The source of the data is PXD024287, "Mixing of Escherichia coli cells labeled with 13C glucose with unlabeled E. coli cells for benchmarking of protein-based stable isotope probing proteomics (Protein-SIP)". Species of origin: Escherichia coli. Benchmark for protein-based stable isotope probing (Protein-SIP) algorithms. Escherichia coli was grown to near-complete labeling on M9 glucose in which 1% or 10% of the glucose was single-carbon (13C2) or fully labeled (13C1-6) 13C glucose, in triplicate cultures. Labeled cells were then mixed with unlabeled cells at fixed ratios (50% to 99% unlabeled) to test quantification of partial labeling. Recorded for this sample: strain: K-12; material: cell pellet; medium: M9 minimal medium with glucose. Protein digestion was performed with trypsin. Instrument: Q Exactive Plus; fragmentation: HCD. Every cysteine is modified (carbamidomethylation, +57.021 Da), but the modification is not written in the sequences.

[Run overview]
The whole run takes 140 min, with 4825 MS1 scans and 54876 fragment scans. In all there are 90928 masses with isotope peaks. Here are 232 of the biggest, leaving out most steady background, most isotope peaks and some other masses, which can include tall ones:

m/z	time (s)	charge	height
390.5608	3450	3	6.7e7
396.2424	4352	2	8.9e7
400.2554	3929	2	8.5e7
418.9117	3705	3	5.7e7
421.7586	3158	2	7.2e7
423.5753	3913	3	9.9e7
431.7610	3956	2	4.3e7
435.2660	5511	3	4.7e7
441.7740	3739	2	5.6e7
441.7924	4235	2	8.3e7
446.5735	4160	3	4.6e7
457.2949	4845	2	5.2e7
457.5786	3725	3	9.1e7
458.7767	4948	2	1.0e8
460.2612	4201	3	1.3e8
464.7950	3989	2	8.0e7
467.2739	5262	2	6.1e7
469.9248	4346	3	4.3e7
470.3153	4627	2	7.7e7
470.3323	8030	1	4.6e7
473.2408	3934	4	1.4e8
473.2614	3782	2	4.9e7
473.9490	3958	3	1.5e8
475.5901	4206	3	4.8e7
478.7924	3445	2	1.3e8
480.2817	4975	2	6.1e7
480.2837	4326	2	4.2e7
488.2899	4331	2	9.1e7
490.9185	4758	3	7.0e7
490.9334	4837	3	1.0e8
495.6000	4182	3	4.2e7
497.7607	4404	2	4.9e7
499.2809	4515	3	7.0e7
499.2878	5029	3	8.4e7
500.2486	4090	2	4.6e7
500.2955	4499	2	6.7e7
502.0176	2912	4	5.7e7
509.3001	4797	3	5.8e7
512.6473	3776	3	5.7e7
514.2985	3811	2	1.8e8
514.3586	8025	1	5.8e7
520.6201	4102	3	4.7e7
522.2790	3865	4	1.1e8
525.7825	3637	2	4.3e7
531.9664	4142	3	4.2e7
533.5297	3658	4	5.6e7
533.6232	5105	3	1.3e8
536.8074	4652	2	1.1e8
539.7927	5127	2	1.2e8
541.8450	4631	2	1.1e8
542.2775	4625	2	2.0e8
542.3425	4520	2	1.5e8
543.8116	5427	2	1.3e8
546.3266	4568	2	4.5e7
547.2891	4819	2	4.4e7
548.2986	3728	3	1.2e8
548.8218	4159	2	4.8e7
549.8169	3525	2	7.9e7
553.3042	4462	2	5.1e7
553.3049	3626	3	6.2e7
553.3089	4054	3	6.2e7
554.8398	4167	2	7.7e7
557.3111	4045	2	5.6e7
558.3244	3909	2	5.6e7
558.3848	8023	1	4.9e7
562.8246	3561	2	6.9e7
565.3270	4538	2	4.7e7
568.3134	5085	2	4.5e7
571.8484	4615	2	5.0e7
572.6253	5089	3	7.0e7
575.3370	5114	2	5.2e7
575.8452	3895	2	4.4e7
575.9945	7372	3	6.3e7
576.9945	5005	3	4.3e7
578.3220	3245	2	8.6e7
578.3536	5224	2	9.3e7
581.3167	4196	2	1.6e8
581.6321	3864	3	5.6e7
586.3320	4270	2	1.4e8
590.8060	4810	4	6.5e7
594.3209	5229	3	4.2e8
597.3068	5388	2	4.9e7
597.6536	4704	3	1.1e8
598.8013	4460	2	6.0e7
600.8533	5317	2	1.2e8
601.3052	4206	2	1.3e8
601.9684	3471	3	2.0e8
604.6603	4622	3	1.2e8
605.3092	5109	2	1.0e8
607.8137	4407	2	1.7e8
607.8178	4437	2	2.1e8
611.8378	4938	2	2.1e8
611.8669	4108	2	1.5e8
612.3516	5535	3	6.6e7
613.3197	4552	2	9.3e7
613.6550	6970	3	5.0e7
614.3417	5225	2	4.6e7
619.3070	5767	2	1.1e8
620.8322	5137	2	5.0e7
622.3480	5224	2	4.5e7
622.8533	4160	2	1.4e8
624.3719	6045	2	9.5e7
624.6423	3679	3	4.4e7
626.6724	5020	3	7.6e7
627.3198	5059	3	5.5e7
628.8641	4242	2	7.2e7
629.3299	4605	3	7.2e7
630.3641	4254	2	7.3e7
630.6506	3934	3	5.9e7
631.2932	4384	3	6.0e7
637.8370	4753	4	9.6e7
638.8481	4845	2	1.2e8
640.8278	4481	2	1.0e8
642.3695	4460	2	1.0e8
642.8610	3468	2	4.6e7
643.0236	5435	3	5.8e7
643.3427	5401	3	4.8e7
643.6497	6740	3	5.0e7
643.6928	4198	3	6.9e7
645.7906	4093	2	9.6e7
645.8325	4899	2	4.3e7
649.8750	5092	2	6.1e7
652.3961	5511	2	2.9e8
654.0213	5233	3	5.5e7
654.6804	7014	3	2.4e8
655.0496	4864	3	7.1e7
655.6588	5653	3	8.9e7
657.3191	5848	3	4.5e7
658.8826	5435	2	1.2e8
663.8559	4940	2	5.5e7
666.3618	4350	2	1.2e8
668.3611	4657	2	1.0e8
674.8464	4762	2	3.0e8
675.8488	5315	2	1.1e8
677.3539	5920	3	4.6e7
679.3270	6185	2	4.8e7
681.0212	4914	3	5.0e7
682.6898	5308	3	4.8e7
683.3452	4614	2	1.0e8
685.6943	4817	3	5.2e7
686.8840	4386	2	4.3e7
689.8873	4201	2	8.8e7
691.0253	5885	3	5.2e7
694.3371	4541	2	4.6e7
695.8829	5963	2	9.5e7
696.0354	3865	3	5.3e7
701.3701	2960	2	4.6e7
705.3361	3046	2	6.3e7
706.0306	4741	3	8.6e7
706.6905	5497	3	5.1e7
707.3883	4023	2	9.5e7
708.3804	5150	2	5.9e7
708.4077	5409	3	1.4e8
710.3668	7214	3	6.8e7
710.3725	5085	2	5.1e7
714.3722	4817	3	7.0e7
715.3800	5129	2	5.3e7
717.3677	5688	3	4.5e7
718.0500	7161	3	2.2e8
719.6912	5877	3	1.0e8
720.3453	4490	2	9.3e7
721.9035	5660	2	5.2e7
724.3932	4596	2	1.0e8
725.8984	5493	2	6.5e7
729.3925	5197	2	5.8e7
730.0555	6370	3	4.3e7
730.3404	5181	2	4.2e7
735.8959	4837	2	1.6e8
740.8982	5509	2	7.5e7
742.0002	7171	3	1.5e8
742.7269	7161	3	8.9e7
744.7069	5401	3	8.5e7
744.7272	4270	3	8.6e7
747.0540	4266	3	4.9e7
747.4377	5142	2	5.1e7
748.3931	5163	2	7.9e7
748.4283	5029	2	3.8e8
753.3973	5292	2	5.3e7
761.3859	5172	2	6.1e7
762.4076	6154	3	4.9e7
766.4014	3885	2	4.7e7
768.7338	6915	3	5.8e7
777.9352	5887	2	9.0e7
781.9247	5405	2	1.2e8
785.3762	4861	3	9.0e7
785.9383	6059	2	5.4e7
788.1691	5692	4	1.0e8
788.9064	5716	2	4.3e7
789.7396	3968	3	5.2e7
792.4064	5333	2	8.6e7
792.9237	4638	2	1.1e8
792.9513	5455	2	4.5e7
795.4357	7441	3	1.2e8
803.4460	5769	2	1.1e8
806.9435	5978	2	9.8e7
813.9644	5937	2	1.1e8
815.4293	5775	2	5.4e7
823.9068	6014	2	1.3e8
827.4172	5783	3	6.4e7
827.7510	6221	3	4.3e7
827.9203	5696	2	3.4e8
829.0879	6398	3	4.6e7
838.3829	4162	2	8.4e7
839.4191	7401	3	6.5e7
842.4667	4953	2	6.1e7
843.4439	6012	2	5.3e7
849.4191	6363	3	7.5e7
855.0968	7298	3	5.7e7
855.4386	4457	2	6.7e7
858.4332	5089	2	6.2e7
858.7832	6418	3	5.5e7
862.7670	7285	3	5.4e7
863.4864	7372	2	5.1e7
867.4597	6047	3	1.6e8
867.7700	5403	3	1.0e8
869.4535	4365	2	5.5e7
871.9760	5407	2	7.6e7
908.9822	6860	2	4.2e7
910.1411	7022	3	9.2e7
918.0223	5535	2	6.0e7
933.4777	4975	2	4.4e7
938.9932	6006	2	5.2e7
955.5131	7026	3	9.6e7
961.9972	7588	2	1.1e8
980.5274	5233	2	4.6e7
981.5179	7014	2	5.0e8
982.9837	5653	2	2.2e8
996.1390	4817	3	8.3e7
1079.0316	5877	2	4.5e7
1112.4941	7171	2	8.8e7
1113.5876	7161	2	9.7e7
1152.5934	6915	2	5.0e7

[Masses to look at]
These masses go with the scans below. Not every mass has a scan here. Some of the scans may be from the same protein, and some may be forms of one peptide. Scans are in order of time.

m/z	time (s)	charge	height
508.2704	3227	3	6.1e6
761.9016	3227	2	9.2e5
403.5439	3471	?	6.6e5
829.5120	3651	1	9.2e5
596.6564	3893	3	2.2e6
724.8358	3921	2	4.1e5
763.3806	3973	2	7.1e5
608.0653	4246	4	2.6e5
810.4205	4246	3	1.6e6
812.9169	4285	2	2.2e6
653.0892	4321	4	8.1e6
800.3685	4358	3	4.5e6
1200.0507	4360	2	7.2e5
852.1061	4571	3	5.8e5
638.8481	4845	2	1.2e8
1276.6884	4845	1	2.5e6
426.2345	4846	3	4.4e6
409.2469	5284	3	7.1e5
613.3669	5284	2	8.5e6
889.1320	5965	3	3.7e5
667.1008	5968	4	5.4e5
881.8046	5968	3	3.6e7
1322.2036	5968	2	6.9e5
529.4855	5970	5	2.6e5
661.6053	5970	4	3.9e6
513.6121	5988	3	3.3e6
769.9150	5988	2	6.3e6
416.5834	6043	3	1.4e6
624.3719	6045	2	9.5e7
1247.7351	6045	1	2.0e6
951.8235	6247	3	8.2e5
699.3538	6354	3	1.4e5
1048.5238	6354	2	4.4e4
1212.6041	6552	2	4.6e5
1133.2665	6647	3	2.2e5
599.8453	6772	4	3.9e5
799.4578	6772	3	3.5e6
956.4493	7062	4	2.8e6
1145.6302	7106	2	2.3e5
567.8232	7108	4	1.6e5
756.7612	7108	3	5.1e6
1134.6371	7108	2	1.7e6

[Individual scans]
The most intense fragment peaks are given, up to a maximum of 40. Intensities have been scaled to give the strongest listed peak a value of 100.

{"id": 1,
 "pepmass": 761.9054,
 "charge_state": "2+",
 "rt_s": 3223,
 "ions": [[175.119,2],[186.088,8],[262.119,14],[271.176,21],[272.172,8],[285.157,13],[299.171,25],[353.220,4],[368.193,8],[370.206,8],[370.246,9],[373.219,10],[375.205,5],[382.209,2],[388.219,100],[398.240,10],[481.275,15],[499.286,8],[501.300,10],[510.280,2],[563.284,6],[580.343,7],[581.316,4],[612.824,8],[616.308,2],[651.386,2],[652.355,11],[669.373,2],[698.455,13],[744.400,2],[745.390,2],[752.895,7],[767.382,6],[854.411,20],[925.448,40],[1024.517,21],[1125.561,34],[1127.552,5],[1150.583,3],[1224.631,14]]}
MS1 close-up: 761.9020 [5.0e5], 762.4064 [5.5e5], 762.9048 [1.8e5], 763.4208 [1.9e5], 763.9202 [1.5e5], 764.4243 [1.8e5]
First choice: GGAIVTVASDAAHTPR (almost certain)
Peaks accounted for: y1 +R (175.119), y2 +P (272.172), y3 +T (373.219), y4 +H (510.280), y5 +A (581.316), y6 +A (652.355), y7 +D (767.382), y8 +S (854.411), y9 +A (925.448), y10 +V (1024.517), y11 +T (1125.561), y11(2+) (563.284), y12 +V (1224.631), y12(2+) (612.824), b3 +GGA (186.088), b4 +I (299.171), b5 +V (398.240), b6 +T (499.286), b13 (1150.583), b6-18 (481.275), b7-18 (580.343), b8-18 (651.386), a4 (271.176), a5 (370.246), parent-18(2+) (752.895)

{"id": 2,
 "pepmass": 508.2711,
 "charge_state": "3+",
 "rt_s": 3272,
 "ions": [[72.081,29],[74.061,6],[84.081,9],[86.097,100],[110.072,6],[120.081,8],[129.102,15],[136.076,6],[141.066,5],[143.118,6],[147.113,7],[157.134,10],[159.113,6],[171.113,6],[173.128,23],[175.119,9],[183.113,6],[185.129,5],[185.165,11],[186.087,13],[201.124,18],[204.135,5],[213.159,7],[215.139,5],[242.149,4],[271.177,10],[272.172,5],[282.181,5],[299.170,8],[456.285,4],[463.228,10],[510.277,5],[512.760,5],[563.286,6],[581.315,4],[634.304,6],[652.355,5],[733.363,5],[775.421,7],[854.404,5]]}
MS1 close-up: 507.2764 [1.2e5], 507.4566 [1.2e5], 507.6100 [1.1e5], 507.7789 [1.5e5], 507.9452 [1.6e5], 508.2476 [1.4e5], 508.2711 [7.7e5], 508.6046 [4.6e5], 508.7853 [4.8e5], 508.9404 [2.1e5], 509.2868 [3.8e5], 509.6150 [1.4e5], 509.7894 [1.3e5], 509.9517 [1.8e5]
Same neutral mass as scan 1, in a different charge state. Shared peaks include scan 1's b4, y1, y2, y4, y5, y6, y8 and y11(2+).
First choice: GGAIVTVASDAAHTPR (almost certain)
Peaks accounted for: y1 +R (175.119), y2 +P (272.172), y4 +HT (510.277), y5 +A (581.315), y6 +A (652.355), y8 +SD (854.404), y9(2+) +A (463.228), y10(2+) +V (512.760), y11(2+) +T (563.286), b3 +GGA (186.087), b4 +I (299.170), a4 (271.177), internal VA-28 (143.118), internal AI-28 (157.134), internal VA (171.113), internal VT-28 (173.128), internal VT-18 (183.113), internal AI (185.129), internal IV-28 (185.165), internal VT (201.124), internal IV (213.159), internal GAI (242.149), immonium V (72.081), immonium T (74.061), immonium L/I (86.097), immonium H (110.072)

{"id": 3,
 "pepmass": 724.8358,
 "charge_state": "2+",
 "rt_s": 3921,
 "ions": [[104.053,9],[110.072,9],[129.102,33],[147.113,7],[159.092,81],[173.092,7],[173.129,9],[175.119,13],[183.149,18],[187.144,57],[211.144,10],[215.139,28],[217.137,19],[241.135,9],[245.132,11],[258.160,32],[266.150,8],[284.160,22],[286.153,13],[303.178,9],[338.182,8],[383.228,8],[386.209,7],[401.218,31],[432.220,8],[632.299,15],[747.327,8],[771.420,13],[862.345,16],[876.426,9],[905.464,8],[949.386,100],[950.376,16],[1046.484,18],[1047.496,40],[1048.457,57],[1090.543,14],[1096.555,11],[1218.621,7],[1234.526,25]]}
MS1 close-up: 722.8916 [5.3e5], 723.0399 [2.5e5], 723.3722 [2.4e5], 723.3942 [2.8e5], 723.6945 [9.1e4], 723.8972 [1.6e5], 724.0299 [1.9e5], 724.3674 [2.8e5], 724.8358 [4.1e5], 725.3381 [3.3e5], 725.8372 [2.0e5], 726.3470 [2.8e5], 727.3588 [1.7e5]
First choice: TLWVSDDAEEQR (almost certain)
Peaks accounted for: y1 +R (175.119), y2 +Q (303.178), y3 +E (432.220), y5 +AE (632.299), y6 +D (747.327), y7 +D (862.345), y8 +S (949.386), y9 +V (1048.457), y10 +W (1234.526), b2 +TL (215.139), b3 +W (401.218), y2-17 (286.153), a2 (187.144), immonium W (159.092)

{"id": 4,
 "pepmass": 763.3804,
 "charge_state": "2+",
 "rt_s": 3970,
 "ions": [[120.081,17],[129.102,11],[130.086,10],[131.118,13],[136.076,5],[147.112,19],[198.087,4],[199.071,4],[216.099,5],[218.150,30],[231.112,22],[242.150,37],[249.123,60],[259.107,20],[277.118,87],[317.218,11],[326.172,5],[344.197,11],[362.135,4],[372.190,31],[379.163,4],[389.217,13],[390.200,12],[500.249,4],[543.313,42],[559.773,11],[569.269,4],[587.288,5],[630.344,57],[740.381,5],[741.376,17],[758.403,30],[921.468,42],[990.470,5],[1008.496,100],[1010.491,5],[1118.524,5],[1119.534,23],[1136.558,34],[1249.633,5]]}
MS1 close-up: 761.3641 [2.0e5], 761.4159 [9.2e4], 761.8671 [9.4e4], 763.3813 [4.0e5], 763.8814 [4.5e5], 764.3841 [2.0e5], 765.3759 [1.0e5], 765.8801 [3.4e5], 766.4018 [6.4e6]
First choice: EFLQSYQSPEVAK (almost certain)
Peaks accounted for: y1 +K (147.112), y2 +A (218.150), y3 +V (317.218), y5 +PE (543.313), y6 +S (630.344), y7 +Q (758.403), y8 +Y (921.468), y9 +S (1008.496), y10 +Q (1136.558), y11 +L (1249.633), b2 +EF (277.118), b3 +L (390.200), y1-18 (129.102), y1-17 (130.086), y7-17 (741.376), y10-17 (1119.534), y10-18(2+) (559.773), b2-18 (259.107), b3-18 (372.190), b4-18 (500.249), a2 (249.123), internal QS-18 (198.087), internal QS (216.099), internal LQ (242.150), internal PEV (326.172), internal QSY (379.163), internal FLQ (389.217), immonium F (120.081), immonium Y (136.076)

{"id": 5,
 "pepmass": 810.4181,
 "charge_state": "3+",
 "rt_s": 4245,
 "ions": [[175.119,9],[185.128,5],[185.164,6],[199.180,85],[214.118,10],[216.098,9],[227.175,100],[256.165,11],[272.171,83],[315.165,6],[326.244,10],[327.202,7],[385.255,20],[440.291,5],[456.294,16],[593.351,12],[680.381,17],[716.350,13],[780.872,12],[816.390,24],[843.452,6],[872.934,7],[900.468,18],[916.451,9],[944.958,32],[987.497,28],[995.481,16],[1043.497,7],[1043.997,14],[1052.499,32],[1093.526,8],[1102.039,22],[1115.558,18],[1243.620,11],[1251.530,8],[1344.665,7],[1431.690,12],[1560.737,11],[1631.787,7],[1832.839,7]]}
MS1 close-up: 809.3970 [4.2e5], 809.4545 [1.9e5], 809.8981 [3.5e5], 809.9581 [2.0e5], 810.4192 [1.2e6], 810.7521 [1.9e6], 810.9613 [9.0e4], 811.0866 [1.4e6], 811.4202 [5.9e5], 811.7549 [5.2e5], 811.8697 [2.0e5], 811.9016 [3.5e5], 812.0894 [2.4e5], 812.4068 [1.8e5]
First choice: LLVNTGSLAESTQQSGYSHAIPR (almost certain)
Peaks accounted for: y1 +R (175.119), y2 +P (272.171), y3 +I (385.255), y4 +A (456.294), y5 +H (593.351), y6 +S (680.381), y7 +Y (843.452), y8 +G (900.468), y9 +S (987.497), y10 +Q (1115.558), y11 +Q (1243.620), y12 +T (1344.665), y13 +S (1431.690), y13(2+) (716.350), y14 +E (1560.737), y14(2+) (780.872), y15 +A (1631.787), y15(2+) (816.390), y16(2+) +L (872.934), y17(2+) +S (916.451), y18(2+) +G (944.958), y19(2+) +T (995.481), y20(2+) +N (1052.499), y21(2+) +V (1102.039), b2 +LL (227.175), b3 +V (326.244), b4 +N (440.291), y20-18(2+) (1043.497), y20-17(2+) (1043.997), y21-17(2+) (1093.526), a2 (199.180), internal LA (185.128), internal VN (214.118), internal NT (216.098), internal VNT (315.165), internal LVN (327.202)

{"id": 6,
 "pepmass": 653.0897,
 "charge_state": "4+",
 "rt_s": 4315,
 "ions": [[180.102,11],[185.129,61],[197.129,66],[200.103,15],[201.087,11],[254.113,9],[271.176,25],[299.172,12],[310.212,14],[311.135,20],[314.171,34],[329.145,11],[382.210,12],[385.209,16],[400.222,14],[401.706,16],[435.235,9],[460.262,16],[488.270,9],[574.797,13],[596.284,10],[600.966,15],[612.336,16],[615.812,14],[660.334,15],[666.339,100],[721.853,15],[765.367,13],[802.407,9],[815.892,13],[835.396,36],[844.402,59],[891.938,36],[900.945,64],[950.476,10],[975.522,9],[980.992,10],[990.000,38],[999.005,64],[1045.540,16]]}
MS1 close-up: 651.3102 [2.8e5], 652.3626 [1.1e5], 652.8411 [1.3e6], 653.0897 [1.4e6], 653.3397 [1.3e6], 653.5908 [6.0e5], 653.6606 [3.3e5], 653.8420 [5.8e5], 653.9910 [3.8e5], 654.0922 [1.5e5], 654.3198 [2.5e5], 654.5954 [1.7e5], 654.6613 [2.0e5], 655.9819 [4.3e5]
First choice: none found

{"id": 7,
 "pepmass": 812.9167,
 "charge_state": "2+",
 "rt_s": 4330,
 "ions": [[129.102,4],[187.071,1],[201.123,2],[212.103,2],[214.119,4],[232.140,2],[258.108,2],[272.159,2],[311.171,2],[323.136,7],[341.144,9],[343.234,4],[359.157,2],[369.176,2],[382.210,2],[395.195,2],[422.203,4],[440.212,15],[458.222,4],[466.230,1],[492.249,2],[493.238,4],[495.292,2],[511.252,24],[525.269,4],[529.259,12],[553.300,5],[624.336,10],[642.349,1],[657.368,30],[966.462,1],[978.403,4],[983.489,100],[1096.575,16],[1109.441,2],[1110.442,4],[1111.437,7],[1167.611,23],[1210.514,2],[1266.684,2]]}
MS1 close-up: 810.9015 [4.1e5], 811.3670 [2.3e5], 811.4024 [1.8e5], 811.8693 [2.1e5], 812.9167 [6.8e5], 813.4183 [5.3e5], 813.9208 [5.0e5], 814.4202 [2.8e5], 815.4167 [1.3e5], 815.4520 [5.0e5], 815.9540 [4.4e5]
First choice: EGATVAIPNDPTNLGR (almost certain)
Peaks accounted for: y2 +GR (232.140), y6 (657.368), y9 +PND (983.489), y9(2+) (492.249), y10 +I (1096.575), y11 +A (1167.611), y12 +V (1266.684), b2 +EG (187.071), b3 +A (258.108), b4 +T (359.157), b5 +V (458.222), b6 +A (529.259), b7 +I (642.349), y9-17 (966.462), b4-18 (341.144), b5-18 (440.212), b6-18 (511.252), b7-18 (624.336), internal TV (201.123), internal PN (212.103), internal ATV (272.159)

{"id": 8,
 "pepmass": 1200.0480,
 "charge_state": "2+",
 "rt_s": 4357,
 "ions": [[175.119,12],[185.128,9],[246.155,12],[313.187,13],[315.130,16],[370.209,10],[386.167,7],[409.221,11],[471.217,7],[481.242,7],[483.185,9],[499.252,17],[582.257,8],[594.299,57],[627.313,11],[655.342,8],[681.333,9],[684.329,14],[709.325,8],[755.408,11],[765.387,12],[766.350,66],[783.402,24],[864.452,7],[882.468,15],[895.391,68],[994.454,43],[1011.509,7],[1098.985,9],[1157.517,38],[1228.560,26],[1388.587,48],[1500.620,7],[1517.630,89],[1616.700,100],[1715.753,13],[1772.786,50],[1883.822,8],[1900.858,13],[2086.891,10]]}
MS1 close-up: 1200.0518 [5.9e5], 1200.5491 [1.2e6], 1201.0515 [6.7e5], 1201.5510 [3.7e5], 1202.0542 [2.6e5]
First choice: ALQGEQGVVECAYVEGDGQYAR (almost certain)
Peaks accounted for: y1 +R (175.119), y2 +A (246.155), y3 +Y (409.221), y5 +GQ (594.299), y6 +D (709.325), y7 +G (766.350), y8 +E (895.391), y9 +V (994.454), y10 +Y (1157.517), y11 +A (1228.560), y12 +C (1388.587), y13 +E (1517.630), y14 +V (1616.700), y15 +V (1715.753), y16 +G (1772.786), y17 +Q (1900.858), y19 +GE (2086.891), b2 +AL (185.128), b3 +Q (313.187), b4 +G (370.209), b5 +E (499.252), b6 +Q (627.313), b7 +G (684.329), b8 +V (783.402), b9 +V (882.468), b10 +E (1011.509), y13-17 (1500.620), y17-17 (1883.822), y20-18(2+) (1098.985), b5-18 (481.242), b8-18 (765.387), b9-18 (864.452), a8 (755.408), internal QGE (315.130)

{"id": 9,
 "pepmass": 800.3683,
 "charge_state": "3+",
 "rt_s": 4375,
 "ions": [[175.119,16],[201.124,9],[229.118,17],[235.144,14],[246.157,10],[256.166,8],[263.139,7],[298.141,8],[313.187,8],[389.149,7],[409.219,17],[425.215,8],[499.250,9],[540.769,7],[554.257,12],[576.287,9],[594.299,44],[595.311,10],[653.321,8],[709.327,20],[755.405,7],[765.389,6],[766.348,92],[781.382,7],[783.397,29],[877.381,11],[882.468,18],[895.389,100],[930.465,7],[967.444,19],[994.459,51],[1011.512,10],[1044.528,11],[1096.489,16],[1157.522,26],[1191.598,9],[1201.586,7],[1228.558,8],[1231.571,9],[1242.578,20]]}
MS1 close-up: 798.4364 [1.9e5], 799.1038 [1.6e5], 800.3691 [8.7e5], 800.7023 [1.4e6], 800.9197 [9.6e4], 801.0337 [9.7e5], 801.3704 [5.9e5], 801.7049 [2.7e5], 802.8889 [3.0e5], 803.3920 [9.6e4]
Same neutral mass as scan 8, in a different charge state and at about the same time. Recurring here: scan 8's y3, y5, y6, y7, y8, y9, y10 and y11.
First choice: ALQGEQGVVECAYVEGDGQYAR (almost certain)
Peaks accounted for: y1 +R (175.119), y2 +A (246.157), y3 +Y (409.219), y5 +GQ (594.299), y6 +D (709.327), y7 +G (766.348), y8 +E (895.389), y9 +V (994.459), y10 +Y (1157.522), y11 +A (1228.558), b3 +ALQ (313.187), b5 +GE (499.250), b8 +QGV (783.397), b9 +V (882.468), b10 +E (1011.512), b12 +CA (1242.578), y8-18 (877.381), b8-18 (765.389), a8 (755.405), internal VE-28 (201.124), internal VE (229.118), internal YV-28 (235.144), internal GVV (256.166), internal YV (263.139), internal VEC (389.149)

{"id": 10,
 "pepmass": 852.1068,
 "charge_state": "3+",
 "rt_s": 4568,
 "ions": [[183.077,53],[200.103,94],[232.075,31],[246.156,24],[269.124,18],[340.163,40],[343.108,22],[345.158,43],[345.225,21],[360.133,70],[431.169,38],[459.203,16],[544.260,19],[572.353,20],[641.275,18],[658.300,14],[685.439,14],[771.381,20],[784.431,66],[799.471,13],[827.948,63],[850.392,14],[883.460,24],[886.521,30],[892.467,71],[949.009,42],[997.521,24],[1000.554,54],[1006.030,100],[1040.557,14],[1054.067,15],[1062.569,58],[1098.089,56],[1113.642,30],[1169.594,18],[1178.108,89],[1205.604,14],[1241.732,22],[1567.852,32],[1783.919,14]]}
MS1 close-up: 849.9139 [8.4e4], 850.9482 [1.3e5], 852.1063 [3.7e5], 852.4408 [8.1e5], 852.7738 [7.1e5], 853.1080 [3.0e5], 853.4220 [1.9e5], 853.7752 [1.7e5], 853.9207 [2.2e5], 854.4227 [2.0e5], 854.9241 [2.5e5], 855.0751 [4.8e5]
First choice: AQCAINIESPNDKLNSNLNLVAR (almost certain)
Peaks accounted for: y2 +AR (246.156), y3 +V (345.225), y5 +NL (572.353), y6 +L (685.439), y7 +N (799.471), y8 +S (886.521), y9 +N (1000.554), y10 +L (1113.642), y11 +K (1241.732), y14 +PND (1567.852), y14(2+) (784.431), y15(2+) +S (827.948), y16 +E (1783.919), y16(2+) (892.467), y17(2+) +I (949.009), y18(2+) +N (1006.030), y19(2+) +I (1062.569), y20(2+) +A (1098.089), y21(2+) +C (1178.108), b2 +AQ (200.103), b3 +C (360.133), b4 +A (431.169), b5 +I (544.260), b6 +N (658.300), b7 +I (771.381), y16-18(2+) (883.460), y18-17(2+) (997.521), y19-17(2+) (1054.067), y21-17(2+) (1169.594), b2-17 (183.077), b3-17 (343.108), b6-17 (641.275), internal CA (232.075), internal CAI (345.158), internal CAIN (459.203)

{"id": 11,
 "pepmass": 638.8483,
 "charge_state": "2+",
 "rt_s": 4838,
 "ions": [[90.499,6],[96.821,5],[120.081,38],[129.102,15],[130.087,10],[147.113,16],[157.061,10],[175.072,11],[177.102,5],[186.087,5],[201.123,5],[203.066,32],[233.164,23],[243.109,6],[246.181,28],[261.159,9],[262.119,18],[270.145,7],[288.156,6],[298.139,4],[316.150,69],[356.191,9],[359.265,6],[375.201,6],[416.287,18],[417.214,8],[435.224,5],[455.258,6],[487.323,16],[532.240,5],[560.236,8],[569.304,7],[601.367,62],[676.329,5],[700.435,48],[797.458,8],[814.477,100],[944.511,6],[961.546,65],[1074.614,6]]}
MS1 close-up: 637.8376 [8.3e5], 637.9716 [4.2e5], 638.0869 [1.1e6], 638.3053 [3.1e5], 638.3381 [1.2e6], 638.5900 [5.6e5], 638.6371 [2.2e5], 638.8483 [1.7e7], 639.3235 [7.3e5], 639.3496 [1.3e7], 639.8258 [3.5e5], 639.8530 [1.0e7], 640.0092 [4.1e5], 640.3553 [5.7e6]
First choice: SDLFNVNAGIVK (almost certain)
Peaks accounted for: y1 +K (147.113), y2 +V (246.181), y3 +I (359.265), y4 +G (416.287), y5 +A (487.323), y6 +N (601.367), y7 +V (700.435), y8 +N (814.477), y9 +F (961.546), b2 +SD (203.066), b3 +L (316.150), b6 +FNV (676.329), y1-18 (129.102), y1-17 (130.087), y8-17 (797.458), y9-17 (944.511), b3-18 (298.139), b5-17 (560.236), a2 (175.072), a3 (288.156), internal NA (186.087), internal LF-28 (233.164), internal NAG (243.109), internal LF (261.159), internal FN (262.119), internal NAGI (356.191), internal LFN (375.201), immonium F (120.081)

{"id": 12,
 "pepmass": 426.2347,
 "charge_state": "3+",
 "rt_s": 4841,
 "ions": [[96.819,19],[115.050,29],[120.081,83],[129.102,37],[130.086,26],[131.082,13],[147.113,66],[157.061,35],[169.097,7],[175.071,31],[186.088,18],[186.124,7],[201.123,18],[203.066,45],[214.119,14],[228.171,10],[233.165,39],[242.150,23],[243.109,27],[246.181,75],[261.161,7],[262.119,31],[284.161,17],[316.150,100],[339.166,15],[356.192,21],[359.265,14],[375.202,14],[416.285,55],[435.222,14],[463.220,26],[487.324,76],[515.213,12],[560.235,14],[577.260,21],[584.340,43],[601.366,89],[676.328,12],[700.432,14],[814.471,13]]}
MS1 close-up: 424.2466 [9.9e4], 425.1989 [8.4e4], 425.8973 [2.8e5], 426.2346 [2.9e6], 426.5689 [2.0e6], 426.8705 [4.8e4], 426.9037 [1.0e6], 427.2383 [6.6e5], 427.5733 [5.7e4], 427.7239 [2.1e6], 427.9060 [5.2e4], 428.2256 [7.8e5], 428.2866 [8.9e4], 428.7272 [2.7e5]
Same neutral mass as scan 11, in a different charge state and at about the same time. The peaks in common include that scan's y1, y2, y3, y4, y5, y6, y7 and y8.
First choice: SDLFNVNAGIVK (almost certain)
Peaks accounted for: y1 +K (147.113), y2 +V (246.181), y3 +I (359.265), y4 +G (416.285), y5 +A (487.324), y6 +N (601.366), y7 +V (700.432), y8 +N (814.471), b2 +SD (203.066), b3 +L (316.150), b4 +F (463.220), b5 +N (577.260), b6 +V (676.328), y1-18 (129.102), y1-17 (130.086), y2-18 (228.171), y6-17 (584.340), b5-17 (560.235), a2 (175.071), a4 (435.222), internal NA (186.088), internal NV-28 (186.124), internal NV (214.119), internal LF-28 (233.165), internal AGI (242.150), internal NAG (243.109), internal LF (261.161), internal FN (262.119), internal NAGI (356.192), internal LFN (375.202), immonium F (120.081)

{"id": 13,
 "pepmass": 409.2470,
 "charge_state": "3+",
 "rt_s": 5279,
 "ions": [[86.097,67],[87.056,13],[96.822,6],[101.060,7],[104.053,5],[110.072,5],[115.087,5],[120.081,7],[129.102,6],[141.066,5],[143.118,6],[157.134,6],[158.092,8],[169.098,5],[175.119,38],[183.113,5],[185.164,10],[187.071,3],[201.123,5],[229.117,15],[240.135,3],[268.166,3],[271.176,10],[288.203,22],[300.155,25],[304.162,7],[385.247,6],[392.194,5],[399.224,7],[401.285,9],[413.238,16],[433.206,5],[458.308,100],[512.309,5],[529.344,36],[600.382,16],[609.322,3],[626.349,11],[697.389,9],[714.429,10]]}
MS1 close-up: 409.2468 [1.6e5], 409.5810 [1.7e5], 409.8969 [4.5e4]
First choice: LDALVNAAGILR (almost certain)
Peaks accounted for: y1 +R (175.119), y2 +L (288.203), y3 +I (401.285), y4 +G (458.308), y5 +A (529.344), y6 +A (600.382), y7 +N (714.429), b2 +LD (229.117), b3 +A (300.155), b4 +L (413.238), b5 +V (512.309), b6 +N (626.349), b7 +A (697.389), y1-17 (158.092), y2-17 (271.176), b6-17 (609.322), a2 (201.123), a4 (385.247), internal DA (187.071), internal DALV (399.224), immonium L/I (86.097), immonium N (87.056)

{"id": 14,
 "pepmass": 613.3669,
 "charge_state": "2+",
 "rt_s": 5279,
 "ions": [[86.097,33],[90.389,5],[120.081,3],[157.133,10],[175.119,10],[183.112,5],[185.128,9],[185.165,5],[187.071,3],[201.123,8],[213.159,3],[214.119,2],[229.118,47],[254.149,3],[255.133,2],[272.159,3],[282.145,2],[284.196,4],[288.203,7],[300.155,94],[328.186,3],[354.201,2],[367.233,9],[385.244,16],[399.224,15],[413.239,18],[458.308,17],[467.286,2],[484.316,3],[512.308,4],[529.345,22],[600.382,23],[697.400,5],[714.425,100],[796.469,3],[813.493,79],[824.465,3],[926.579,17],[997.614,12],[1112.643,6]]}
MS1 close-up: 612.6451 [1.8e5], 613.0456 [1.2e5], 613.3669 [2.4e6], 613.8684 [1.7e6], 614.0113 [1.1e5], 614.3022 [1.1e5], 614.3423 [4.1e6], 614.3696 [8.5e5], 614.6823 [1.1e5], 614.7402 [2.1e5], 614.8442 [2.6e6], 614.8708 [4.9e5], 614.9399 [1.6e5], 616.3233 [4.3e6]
The same neutral mass as scan 13, at another charge and at about the same time. Shared peaks include scan 13's b4, b5, y1, y2, y4, y5, y6 and y7.
First choice: LDALVNAAGILR (almost certain)
Peaks accounted for: y1 +R (175.119), y2 +L (288.203), y4 +GI (458.308), y5 +A (529.345), y6 +A (600.382), y7 +N (714.425), y8 +V (813.493), y9 +L (926.579), y10 +A (997.614), y11 +D (1112.643), b2 +LD (229.118), b3 +A (300.155), b4 +L (413.239), b5 +V (512.308), y8-17 (796.469), b3-18 (282.145), a2 (201.123), a3 (272.159), a4 (385.244), a5 (484.316), internal AL-28 (157.133), internal AL (185.128), internal LV-28 (185.165), internal DA (187.071), internal LV (213.159), internal VN (214.119), internal ALV (284.196), internal DALV (399.224), immonium L/I (86.097)

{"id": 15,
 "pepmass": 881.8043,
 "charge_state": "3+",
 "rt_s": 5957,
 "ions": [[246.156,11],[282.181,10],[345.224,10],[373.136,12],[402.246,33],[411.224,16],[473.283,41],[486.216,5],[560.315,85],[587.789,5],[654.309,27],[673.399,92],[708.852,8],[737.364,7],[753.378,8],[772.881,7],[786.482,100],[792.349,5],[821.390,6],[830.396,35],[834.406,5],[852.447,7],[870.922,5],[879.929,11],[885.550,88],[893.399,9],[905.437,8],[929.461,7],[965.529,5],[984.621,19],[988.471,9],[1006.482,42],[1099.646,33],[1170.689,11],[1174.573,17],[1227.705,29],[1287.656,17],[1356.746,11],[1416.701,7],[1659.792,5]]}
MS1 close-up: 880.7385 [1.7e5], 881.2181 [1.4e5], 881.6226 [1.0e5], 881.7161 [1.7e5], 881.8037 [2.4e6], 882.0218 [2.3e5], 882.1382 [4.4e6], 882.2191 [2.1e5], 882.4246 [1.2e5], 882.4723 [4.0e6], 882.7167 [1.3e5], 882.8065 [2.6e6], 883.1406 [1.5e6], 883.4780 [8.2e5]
First choice: IKGFSGEDATPALEGADVVLISAGVAR (almost certain)
Peaks accounted for: y2 +AR (246.156), y3 +V (345.224), y4 +G (402.246), y5 +A (473.283), y6 +S (560.315), y7 +I (673.399), y8 +L (786.482), y9 +V (885.550), y10 +V (984.621), y11 +D (1099.646), y12 +A (1170.689), y13 +G (1227.705), y14 +E (1356.746), b8 (834.406), b9 +A (905.437), b10 +T (1006.482), b12 +PA (1174.573), b12(2+) (587.789), b13 +L (1287.656), b14 +E (1416.701), b14(2+) (708.852), b15(2+) +G (737.364), b16(2+) +A (772.881), b17 +D (1659.792), b17(2+) (830.396), b18(2+) +V (879.929), b19(2+) +V (929.461), b3-17 (282.181), b10-18 (988.471), b17-18(2+) (821.390), b18-18(2+) (870.922), internal GEDA (373.136), internal PALE (411.224)

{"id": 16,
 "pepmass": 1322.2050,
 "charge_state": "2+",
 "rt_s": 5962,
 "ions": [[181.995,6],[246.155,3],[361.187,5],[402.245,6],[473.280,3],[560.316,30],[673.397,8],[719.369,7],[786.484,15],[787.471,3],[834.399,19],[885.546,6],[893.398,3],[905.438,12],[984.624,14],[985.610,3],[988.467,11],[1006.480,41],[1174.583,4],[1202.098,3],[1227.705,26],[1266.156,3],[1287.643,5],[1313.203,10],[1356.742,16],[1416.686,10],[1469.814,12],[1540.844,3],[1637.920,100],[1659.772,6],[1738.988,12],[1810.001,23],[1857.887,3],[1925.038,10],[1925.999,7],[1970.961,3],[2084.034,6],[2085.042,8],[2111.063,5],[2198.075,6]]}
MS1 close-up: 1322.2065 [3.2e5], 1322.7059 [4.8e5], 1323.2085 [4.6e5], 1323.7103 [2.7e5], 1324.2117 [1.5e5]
Same neutral mass as scan 15, in a different charge state and at about the same time. Shared peaks include that scan's y5, y6, y7, y8, y9, y10, y13 and y14.
First choice: IKGFSGEDATPALEGADVVLISAGVAR (almost certain)
Peaks accounted for: y2 +AR (246.155), y4 +GV (402.245), y5 +A (473.280), y6 +S (560.316), y7 +I (673.397), y8 +L (786.484), y9 +V (885.546), y10 +V (984.624), y13 +GAD (1227.705), y14 +E (1356.742), y15 +L (1469.814), y16 +A (1540.844), y17 +P (1637.920), y18 +T (1738.988), y19 +A (1810.001), y20 +D (1925.038), y22 +GE (2111.063), b7 (719.369), b8 +D (834.399), b9 +A (905.438), b10 +T (1006.480), b12 +PA (1174.583), b13 +L (1287.643), b14 +E (1416.686), b17 +GAD (1659.772), b19 +VV (1857.887), b10-18 (988.467), parent-18(2+) (1313.203)

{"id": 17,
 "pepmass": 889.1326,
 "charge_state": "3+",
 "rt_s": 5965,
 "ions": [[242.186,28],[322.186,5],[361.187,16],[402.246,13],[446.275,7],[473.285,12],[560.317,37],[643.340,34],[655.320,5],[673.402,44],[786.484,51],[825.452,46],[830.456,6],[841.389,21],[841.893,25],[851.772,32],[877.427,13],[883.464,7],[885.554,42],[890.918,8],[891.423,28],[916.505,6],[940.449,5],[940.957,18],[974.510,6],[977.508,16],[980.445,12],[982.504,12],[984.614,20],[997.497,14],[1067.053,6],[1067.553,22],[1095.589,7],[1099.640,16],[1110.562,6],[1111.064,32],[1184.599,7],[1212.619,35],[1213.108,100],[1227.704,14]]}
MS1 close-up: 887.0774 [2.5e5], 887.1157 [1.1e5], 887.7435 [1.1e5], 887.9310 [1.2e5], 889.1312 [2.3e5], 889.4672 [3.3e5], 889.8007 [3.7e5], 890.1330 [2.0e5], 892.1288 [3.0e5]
Compared with scan 16, this peptide measures about 21.98 Da heavier. Shared peaks include scan 16's y4, y5, y6, y7, y8, y9, y10 and y13.
First choice: IKGFSGEDATPALEGADVVLISAGVAR and a sodium ion in place of a proton (+21.982 Da), position not fixed by the fragments (highly likely)
Peaks accounted for: y4 (402.246), y5 +A (473.285), y6 +S (560.317), y7 +I (673.402), y8 +L (786.484), y9 +V (885.554), y10 +V (984.614), y11 +D (1099.640), y13 +GA (1227.704), y17(2+) (830.456), y19(2+) +AT (916.505), y22(2+) +GED (1067.053), y23(2+) +S (1110.562), y25(2+) +GF (1212.619), b2 +IK (242.186), b4 +GF (446.275), b17(2+) (841.389), b18(2+) +V (890.918), b19(2+) +V (940.449), parent-17(3+) (883.464), b17(2+) isotope (841.893)

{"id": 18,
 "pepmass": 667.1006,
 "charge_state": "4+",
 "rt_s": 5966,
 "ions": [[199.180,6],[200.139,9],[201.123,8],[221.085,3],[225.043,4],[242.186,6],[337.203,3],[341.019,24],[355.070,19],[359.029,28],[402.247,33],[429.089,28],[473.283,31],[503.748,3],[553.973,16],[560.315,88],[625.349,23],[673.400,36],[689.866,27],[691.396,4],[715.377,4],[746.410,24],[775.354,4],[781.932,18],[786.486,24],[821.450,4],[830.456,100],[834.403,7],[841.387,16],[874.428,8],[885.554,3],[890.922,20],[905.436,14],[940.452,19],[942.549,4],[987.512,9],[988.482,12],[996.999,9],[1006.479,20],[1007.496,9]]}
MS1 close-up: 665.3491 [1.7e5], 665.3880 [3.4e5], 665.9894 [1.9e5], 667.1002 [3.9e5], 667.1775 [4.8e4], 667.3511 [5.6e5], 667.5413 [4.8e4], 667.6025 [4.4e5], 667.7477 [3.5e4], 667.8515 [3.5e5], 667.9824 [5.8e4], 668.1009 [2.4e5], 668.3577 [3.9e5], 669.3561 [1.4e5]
The same neutral mass as scan 17, in a different charge state and at about the same time. A modification may sit on another residue here, which would move the fragments between the two sites. The peaks in common include that scan's b19(2+), y4, y5, y6, y7, y8, y9 and y17(2+).
First choice: IKGFSGEDATPALEGADVVLISAGVAR, carrying a sodium ion in place of a proton (+21.982 Da) at an undetermined site (highly likely)
Peaks accounted for: y4 (402.247), y5 +A (473.283), y6 +S (560.315), y7 +I (673.400), y7(2+) (337.203), y8 +L (786.486), y9 +V (885.554), y13(2+) (625.349), y14(2+) +E (689.866), y15(2+) +L (746.410), y16(2+) +A (781.932), y17(2+) +P (830.456), b2 +IK (242.186), b8 (834.403), b9 +A (905.436), b10 +T (1006.479), b10(2+) (503.748), b17(2+) (841.387), b18(2+) +V (890.922), b19(2+) +V (940.452), b20(2+) +L (996.999), y17-18(2+) (821.450), b10-18 (988.482), internal IS (201.123)

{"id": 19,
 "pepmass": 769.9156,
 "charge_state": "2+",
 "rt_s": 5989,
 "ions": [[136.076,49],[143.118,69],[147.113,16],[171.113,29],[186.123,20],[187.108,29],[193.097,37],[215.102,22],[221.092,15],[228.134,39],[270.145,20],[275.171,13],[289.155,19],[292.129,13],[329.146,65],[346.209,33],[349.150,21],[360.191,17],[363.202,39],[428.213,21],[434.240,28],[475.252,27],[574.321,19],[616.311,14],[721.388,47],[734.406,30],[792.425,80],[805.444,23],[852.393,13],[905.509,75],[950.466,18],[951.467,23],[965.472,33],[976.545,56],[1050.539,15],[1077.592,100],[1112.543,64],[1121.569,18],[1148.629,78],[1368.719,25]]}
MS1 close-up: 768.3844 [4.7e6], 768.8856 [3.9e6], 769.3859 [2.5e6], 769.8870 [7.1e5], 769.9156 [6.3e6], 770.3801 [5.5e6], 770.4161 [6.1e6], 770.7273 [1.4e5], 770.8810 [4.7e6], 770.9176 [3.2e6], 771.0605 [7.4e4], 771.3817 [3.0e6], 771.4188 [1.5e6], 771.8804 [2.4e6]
First choice: GIGYATALAFVEAGAK (almost certain)
Peaks accounted for: y1 +K (147.113), y3 +GA (275.171), y4 +A (346.209), y5 +E (475.252), y6 +V (574.321), y7 +F (721.388), y8 +A (792.425), y9 +L (905.509), y10 +A (976.545), y11 +T (1077.592), y12 +A (1148.629), y14 +GY (1368.719), b2 +GI (171.113), b3 +G (228.134), b7-18 (616.311), a2 (143.118), internal GY-28 (193.097), internal GY (221.092), internal GYA (292.129), immonium Y (136.076)
Apparently also in the isolation window: DVNVFCAPYDLVK (2+), giving b2 (215.102), b3 (329.146), b4 (428.213), y6 (734.406), y7 (805.444), y8 (965.472), y9 (1112.543)

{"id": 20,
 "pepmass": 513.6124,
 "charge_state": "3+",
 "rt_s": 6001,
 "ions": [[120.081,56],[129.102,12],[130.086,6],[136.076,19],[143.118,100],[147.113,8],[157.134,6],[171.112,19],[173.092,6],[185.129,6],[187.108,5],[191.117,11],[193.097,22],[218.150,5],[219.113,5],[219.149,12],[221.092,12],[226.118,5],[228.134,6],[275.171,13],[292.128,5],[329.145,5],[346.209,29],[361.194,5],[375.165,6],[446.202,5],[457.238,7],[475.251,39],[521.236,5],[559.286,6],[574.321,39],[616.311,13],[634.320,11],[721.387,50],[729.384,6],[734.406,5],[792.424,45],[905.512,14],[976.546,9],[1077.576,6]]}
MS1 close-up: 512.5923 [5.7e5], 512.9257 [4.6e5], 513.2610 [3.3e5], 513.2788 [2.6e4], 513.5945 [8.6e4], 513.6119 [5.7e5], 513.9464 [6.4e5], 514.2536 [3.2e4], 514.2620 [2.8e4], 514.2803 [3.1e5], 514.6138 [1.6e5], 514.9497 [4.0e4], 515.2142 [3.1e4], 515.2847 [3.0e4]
The same neutral mass as scan 19, at another charge and at about the same time. The peaks in common include scan 19's y3, y4, y5, y6, y7, y8, y9 and y10.
First choice: GIGYATALAFVEAGAK (almost certain)
Peaks accounted for: y1 +K (147.113), y2 +A (218.150), y3 +G (275.171), y4 +A (346.209), y5 +E (475.251), y6 +V (574.321), y7 +F (721.387), y7(2+) (361.194), y8 +A (792.424), y9 +L (905.512), y10 +A (976.546), b2 +GI (171.112), b3 +G (228.134), b7 (634.320), y1-18 (129.102), y1-17 (130.086), y5-18 (457.238), b7-18 (616.311), a2 (143.118), internal AL-28 (157.134), internal AT (173.092), internal AL (185.129), internal AF-28 (191.117), internal GY-28 (193.097), internal AF (219.113), internal GY (221.092), internal GYA (292.128), internal EAGA (329.145), immonium F (120.081), immonium Y (136.076)

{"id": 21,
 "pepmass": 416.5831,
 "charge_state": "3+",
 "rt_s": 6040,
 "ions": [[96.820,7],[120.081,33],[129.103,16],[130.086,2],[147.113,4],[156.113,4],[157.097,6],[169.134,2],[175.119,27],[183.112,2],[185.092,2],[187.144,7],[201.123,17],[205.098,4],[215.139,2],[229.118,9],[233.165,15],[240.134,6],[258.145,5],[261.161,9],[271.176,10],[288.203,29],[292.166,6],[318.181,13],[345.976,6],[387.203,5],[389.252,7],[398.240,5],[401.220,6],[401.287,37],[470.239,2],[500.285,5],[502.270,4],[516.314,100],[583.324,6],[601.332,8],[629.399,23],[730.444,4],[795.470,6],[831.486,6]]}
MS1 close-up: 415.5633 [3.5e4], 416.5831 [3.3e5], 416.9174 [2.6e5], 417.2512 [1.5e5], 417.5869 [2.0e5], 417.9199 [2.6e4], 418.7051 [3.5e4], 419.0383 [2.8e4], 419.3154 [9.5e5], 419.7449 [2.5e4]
First choice: LFGVTTLDIIR (almost certain)
Peaks accounted for: y1 +R (175.119), y2 +I (288.203), y3 +I (401.287), y4 +D (516.314), y5 +L (629.399), y6 +T (730.444), y7 +T (831.486), b2 +LF (261.161), b3 +G (318.181), y2-17 (271.176), b5-18 (500.285), b6-18 (601.332), a2 (233.165), internal GV-28 (129.103), internal GV (157.097), internal VT-18 (183.112), internal TL-28 (187.144), internal VT (201.123), internal FG (205.098), internal TL (215.139), internal LD (229.118), internal GVT-18 (240.134), internal GVT (258.145), immonium F (120.081)

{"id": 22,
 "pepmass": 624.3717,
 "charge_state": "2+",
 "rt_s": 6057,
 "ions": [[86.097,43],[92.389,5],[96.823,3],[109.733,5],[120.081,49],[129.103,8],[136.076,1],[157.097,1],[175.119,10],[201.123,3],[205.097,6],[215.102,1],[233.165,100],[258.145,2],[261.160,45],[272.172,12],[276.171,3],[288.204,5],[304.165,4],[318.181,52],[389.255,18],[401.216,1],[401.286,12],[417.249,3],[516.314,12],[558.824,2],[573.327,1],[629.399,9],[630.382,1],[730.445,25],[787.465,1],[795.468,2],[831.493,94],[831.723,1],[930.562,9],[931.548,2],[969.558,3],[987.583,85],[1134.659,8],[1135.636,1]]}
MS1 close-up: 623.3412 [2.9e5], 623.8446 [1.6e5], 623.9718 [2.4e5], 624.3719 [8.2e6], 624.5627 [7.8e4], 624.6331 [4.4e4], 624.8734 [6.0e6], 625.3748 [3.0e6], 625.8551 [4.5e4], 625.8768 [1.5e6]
The same neutral mass as scan 21, at another charge and at about the same time. The peaks in common include scan 21's b3, y1, y2, y3, y4, y5, y6 and y7.
First choice: LFGVTTLDIIR (almost certain)
Peaks accounted for: y1 +R (175.119), y2 +I (288.204), y3 +I (401.286), y4 +D (516.314), y5 +L (629.399), y6 +T (730.445), y7 +T (831.493), y8 +V (930.562), y9 +G (987.583), y10 +F (1134.659), b2 +LF (261.160), b3 +G (318.181), b4 +V (417.249), y10-18(2+) (558.824), a2 (233.165), a4 (389.255), internal GV-28 (129.103), internal GV (157.097), internal VT (201.123), internal FG (205.097), internal GVT (258.145), internal FGV (304.165), immonium L/I (86.097), immonium F (120.081)

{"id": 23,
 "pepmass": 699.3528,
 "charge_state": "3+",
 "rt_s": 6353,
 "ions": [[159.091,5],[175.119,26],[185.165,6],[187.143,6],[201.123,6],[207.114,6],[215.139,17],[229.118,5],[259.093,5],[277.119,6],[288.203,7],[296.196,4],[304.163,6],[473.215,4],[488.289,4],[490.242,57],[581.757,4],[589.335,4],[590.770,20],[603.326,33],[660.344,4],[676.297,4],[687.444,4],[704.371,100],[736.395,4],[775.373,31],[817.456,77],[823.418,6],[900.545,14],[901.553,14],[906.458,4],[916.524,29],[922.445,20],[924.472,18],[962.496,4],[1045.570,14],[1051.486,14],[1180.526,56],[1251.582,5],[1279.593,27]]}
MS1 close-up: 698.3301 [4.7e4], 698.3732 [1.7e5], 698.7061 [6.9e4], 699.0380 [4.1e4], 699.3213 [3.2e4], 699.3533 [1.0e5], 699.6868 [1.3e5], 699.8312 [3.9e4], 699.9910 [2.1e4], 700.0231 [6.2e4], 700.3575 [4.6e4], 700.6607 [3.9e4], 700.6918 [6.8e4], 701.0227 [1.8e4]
First choice: VFRQEDFEEVITLWER (almost certain)
Peaks accounted for: y1 +R (175.119), y2 +E (304.163), y3 +W (490.242), y4 +L (603.326), y5 +T (704.371), y6 +I (817.456), y7 +V (916.524), y8 +E (1045.570), b5 (660.344), b6 +D (775.373), b7 +F (922.445), b8 +E (1051.486), b9 +E (1180.526), b9(2+) (590.770), b10 +V (1279.593), y3-17 (473.215), b9-18(2+) (581.757), internal IT-28 (187.143), internal EV-28 (201.123), internal IT (215.139), internal EV (229.118), internal EE (259.093), internal FE (277.119), immonium W (159.091)

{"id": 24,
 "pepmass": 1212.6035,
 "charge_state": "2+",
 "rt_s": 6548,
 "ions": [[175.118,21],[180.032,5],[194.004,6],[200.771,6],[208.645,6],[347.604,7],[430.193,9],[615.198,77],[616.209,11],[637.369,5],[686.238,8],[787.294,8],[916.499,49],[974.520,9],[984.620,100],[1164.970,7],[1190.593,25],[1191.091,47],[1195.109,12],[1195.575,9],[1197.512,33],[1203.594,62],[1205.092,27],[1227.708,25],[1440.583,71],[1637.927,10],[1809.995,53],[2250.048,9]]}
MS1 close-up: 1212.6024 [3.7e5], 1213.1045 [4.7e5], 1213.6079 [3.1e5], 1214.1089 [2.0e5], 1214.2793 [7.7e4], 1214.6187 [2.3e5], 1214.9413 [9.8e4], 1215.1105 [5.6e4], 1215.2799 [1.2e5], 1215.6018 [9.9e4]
First choice: GFSGEDATPALEGADVVLISAGVAR + a sodium ion in place of a proton (+21.982 Da) (site open) (about even)
Peaks accounted for: y1 +R (175.118), y10 (984.620), y13 +GAD (1227.708), y17 (1637.927), y19 +AT (1809.995), b6 (615.198), b7 +A (686.238), b8 +T (787.294), b12 (1197.512), b15 +GAD (1440.583), b24 (2250.048), parent-18(2+) (1203.594)

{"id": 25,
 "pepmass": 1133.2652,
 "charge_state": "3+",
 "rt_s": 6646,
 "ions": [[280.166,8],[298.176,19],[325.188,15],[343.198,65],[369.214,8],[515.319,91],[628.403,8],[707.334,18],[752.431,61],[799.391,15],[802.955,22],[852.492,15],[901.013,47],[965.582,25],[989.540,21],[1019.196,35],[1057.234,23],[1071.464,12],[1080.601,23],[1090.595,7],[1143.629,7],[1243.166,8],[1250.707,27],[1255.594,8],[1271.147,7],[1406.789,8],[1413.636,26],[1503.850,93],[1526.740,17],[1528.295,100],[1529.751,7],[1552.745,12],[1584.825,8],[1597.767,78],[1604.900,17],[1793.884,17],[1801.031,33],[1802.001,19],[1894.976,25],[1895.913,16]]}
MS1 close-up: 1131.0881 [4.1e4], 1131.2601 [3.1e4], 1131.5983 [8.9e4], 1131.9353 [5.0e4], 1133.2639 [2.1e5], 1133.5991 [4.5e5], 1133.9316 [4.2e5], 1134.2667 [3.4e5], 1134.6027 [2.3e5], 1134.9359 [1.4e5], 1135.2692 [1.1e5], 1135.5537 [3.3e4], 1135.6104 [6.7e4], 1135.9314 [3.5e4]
First choice: TQLPSGSELSLYDIAPVTPGVAVDLSHIPTAVK with a sodium ion in place of a proton (+21.982 Da) (unlocalised) (about even)
Peaks accounted for: y5 (515.319), y6 +I (628.403), y8 +SH (852.492), y9 +L (965.582), y10 +D (1080.601), y12 +AV (1250.707), y14 +GV (1406.789), y15 +P (1503.850), y15(2+) (752.431), y16 +T (1604.900), y16(2+) (802.955), y18 +PV (1801.031), y18(2+) (901.013), y24(2+) (1243.166), y30(2+) (1528.295), y30(3+) (1019.196), y31(2+) +L (1584.825), b3 +TQL (343.198), b13 (1413.636), b14 +I (1526.740), b15 +A (1597.767), b17 +PV (1793.884), b3-18 (325.188), internal LPS-18 (280.166), internal LPS (298.176), internal APVT (369.214)

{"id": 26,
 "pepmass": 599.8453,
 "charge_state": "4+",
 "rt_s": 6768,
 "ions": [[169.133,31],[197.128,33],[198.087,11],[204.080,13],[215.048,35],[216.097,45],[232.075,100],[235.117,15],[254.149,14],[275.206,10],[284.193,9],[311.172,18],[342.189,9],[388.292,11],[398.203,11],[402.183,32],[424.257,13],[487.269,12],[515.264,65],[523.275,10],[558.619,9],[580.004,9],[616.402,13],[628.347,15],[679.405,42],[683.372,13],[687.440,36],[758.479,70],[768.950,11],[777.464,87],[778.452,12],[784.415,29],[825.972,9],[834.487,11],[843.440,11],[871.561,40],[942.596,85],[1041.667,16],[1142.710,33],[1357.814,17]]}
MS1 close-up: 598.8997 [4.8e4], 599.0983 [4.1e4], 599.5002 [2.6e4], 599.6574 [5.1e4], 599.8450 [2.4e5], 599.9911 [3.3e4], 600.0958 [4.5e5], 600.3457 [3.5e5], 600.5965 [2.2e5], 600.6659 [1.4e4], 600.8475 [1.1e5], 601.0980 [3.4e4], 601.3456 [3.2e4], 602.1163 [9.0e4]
First choice: ACIGIITNPVNTTVAIAAEVLKK (almost certain)
Peaks accounted for: y2 +KK (275.206), y3 +L (388.292), y5 +EV (616.402), y6 +A (687.440), y7 +A (758.479), y8 +I (871.561), y9 +A (942.596), y10 +V (1041.667), y11 +T (1142.710), y13 +NT (1357.814), y13(2+) (679.405), y15(2+) +PV (777.464), y16(2+) +N (834.487), b2 +AC (232.075), b4 +IG (402.183), b5 +I (515.264), b6 +I (628.347), b8 +TN (843.440), y15-17(2+) (768.950), y16-17(2+) (825.972), a2 (204.080), a5 (487.269), internal PV-28 (169.133), internal PV (197.128), internal TN-18 (198.087), internal TN (216.097), internal NPV (311.172)

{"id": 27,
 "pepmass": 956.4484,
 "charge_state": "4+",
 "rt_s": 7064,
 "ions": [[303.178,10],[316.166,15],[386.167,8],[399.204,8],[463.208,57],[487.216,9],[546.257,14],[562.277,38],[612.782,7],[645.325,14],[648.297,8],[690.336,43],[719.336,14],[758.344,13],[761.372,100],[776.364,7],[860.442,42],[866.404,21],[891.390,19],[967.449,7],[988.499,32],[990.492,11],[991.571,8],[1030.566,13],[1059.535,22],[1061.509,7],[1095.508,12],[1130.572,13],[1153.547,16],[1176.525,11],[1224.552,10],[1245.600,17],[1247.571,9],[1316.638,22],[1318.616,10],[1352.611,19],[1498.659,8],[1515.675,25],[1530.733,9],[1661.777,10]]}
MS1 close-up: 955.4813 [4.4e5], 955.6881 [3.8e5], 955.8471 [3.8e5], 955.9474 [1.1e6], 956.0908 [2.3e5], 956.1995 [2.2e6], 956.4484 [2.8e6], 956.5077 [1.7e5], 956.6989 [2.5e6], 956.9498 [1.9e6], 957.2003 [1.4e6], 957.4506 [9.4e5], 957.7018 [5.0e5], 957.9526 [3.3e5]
First choice: VTGFDQAFTQEQYPFATEVMDVADAAQVAQVCQR with an M+2 precursor (almost certain)
Peaks accounted for: y2 +QR (303.178), y3 +C (463.208), y4 +V (562.277), y5 +Q (690.336), y6 +A (761.372), y7 +V (860.442), y8 +Q (988.499), y9 +A (1059.535), y10 +A (1130.572), y11 +D (1245.600), y12 +A (1316.638), y14 +DV (1530.733), y15 +M (1661.777), y21(2+) (1153.547), b6 (648.297), b7 +A (719.336), b8 +F (866.404), b9 +T (967.449), b10 +Q (1095.508), b11 +E (1224.552), b12 +Q (1352.611), b13 +Y (1515.675), b13-17 (1498.659), internal PFA (316.166), internal QEQ (386.167), internal TQEQ (487.216), internal PFATE (546.257), internal PFATEV (645.325)

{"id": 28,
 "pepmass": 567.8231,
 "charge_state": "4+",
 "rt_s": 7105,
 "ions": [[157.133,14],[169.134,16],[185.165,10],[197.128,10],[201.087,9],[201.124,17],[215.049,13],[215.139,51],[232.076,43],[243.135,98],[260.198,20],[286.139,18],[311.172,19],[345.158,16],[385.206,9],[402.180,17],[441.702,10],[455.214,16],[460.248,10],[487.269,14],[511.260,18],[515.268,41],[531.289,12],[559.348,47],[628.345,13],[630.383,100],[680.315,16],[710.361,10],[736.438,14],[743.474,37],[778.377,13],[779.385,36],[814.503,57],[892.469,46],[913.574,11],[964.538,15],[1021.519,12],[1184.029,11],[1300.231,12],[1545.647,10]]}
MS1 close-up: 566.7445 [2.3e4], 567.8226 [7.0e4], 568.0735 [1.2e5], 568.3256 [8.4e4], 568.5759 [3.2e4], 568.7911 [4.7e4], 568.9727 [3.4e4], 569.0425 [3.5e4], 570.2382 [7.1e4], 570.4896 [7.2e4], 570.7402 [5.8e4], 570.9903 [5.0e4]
Relative to scan 26, the neutral mass is about 128.09 Da lighter. The peaks in common include scan 26's b2, b4, b5 and b6. Shifted by that mass: scan 26's y3 to 260.198 (y2 here), y6 to 559.348 (y5 here), y7 to 630.383 (y6 here), y8 to 743.474 (y7 here), y9 to 814.503 (y8 here).
First choice: ACIGIITNPVNTTVAIAAEVLK (almost certain)
Peaks accounted for: y2 +LK (260.198), y5 +AEV (559.348), y6 +A (630.383), y7 +I (743.474), y8 +A (814.503), y9 +V (913.574), b2 +AC (232.076), b3 +I (345.158), b4 +G (402.180), b5 +I (515.268), b6 +I (628.345), a5 (487.269), internal PV-28 (169.134), internal PV (197.128), internal AE (201.087), internal TV (201.124), internal IT (215.139), internal NPV (311.172)

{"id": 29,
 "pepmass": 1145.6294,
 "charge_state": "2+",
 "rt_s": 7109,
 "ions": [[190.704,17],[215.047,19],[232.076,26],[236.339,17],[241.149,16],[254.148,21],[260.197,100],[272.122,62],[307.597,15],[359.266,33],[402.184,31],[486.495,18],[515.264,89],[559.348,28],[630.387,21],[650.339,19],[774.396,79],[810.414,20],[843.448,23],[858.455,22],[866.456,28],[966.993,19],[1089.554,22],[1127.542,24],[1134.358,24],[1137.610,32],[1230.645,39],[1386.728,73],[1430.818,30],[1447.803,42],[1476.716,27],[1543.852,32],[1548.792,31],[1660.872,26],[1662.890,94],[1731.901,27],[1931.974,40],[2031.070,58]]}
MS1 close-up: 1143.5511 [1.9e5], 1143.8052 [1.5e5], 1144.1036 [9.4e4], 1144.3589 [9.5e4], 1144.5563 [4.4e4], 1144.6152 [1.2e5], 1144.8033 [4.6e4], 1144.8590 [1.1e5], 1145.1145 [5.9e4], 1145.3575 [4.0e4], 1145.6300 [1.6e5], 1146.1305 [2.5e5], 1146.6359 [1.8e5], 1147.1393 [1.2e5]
First choice: unidentified

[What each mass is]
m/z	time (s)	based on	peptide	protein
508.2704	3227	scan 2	GGAIVTVASDAAHTPR	entA
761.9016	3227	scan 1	GGAIVTVASDAAHTPR	entA
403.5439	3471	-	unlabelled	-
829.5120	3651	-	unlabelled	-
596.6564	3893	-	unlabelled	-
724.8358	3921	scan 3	TLWVSDDAEEQR	entA
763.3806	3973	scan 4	EFLQSYQSPEVAK	nlpA
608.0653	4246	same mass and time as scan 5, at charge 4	LLVNTGSLAESTQQSGYSHAIPR	yhjJ
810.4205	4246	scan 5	LLVNTGSLAESTQQSGYSHAIPR	yhjJ
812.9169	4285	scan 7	EGATVAIPNDPTNLGR	nlpA
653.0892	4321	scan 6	unlabelled	-
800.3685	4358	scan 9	ALQGEQGVVECAYVEGDGQYAR	mdh
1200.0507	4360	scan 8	ALQGEQGVVECAYVEGDGQYAR	mdh
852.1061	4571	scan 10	AQCAINIESPNDKLNSNLNLVAR	yhjJ
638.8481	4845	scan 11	SDLFNVNAGIVK	mdh
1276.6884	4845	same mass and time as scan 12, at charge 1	SDLFNVNAGIVK	mdh
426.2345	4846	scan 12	SDLFNVNAGIVK	mdh
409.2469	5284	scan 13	LDALVNAAGILR	entA
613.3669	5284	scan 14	LDALVNAAGILR	entA
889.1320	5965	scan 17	IKGFSGEDATPALEGADVVLISAGVAR, carrying a sodium ion in place of a proton (+21.982 Da) at an undetermined site	mdh
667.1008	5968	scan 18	IKGFSGEDATPALEGADVVLISAGVAR and a sodium ion in place of a proton (+21.982 Da), position not fixed by the fragments	mdh
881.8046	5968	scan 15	IKGFSGEDATPALEGADVVLISAGVAR	mdh
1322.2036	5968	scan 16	IKGFSGEDATPALEGADVVLISAGVAR	mdh
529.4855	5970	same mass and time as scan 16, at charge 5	IKGFSGEDATPALEGADVVLISAGVAR	mdh
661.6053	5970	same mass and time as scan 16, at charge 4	IKGFSGEDATPALEGADVVLISAGVAR	mdh
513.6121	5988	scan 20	GIGYATALAFVEAGAK	entA
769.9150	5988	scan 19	GIGYATALAFVEAGAK	entA
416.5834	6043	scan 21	LFGVTTLDIIR	mdh
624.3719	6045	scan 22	LFGVTTLDIIR	mdh
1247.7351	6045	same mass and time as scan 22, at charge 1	LFGVTTLDIIR	mdh
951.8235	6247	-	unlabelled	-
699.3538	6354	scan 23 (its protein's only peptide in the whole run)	VFRQEDFEEVITLWER	ypeA (rests on one peptide)
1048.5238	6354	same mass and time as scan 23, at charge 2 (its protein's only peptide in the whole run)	VFRQEDFEEVITLWER	ypeA (rests on one peptide)
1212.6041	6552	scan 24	GFSGEDATPALEGADVVLISAGVAR with a sodium ion in place of a proton (+21.982 Da); the site is not settled (only a guess)	mdh, if the peptide is right
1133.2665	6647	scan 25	TQLPSGSELSLYDIAPVTPGVAVDLSHIPTAVK and a sodium ion in place of a proton (+21.982 Da), position not fixed by the fragments (only a guess)	mdh, if the peptide is right
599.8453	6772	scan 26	ACIGIITNPVNTTVAIAAEVLKK	mdh
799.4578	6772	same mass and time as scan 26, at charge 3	ACIGIITNPVNTTVAIAAEVLKK	mdh
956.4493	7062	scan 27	VTGFDQAFTQEQYPFATEVMDVADAAQVAQVCQR with an M+2 precursor	entA
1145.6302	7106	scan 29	unlabelled	-
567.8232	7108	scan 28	ACIGIITNPVNTTVAIAAEVLK	mdh
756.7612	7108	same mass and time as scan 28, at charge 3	ACIGIITNPVNTTVAIAAEVLK	mdh
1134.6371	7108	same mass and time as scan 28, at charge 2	ACIGIITNPVNTTVAIAAEVLK	mdh

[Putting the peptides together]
- Scans 1, 2, 3, 13, 14, 19, 20 and 27: 5 peptides of 2,3-dihydro-2,3-dihydroxybenzoate dehydrogenase (entA, P15047). These scans cover residues 16-65, 73-84, 123-138 and 184-195 of its 248 residues.
- Scans 4 and 7: 2 peptides of Lipoprotein 28 (nlpA, Q8XC50). These scans cover residues 130-145 and 246-258 of its 272 residues.
- Scans 5 and 10: 2 peptides of Protein YhjJ (yhjJ, P37648). These scans cover residues 61-83 and 334-356 of its 498 residues.
- Scans 8, 9, 11, 12, 15, 16, 17, 18, 21, 22, 26 and 28: 6 peptides of Malate dehydrogenase (mdh, P61891). These scans cover residues 55-81, 88-99, 112-134, 143-153 and 241-262 of its 312 residues. Scans 24 and 25 may belong here too.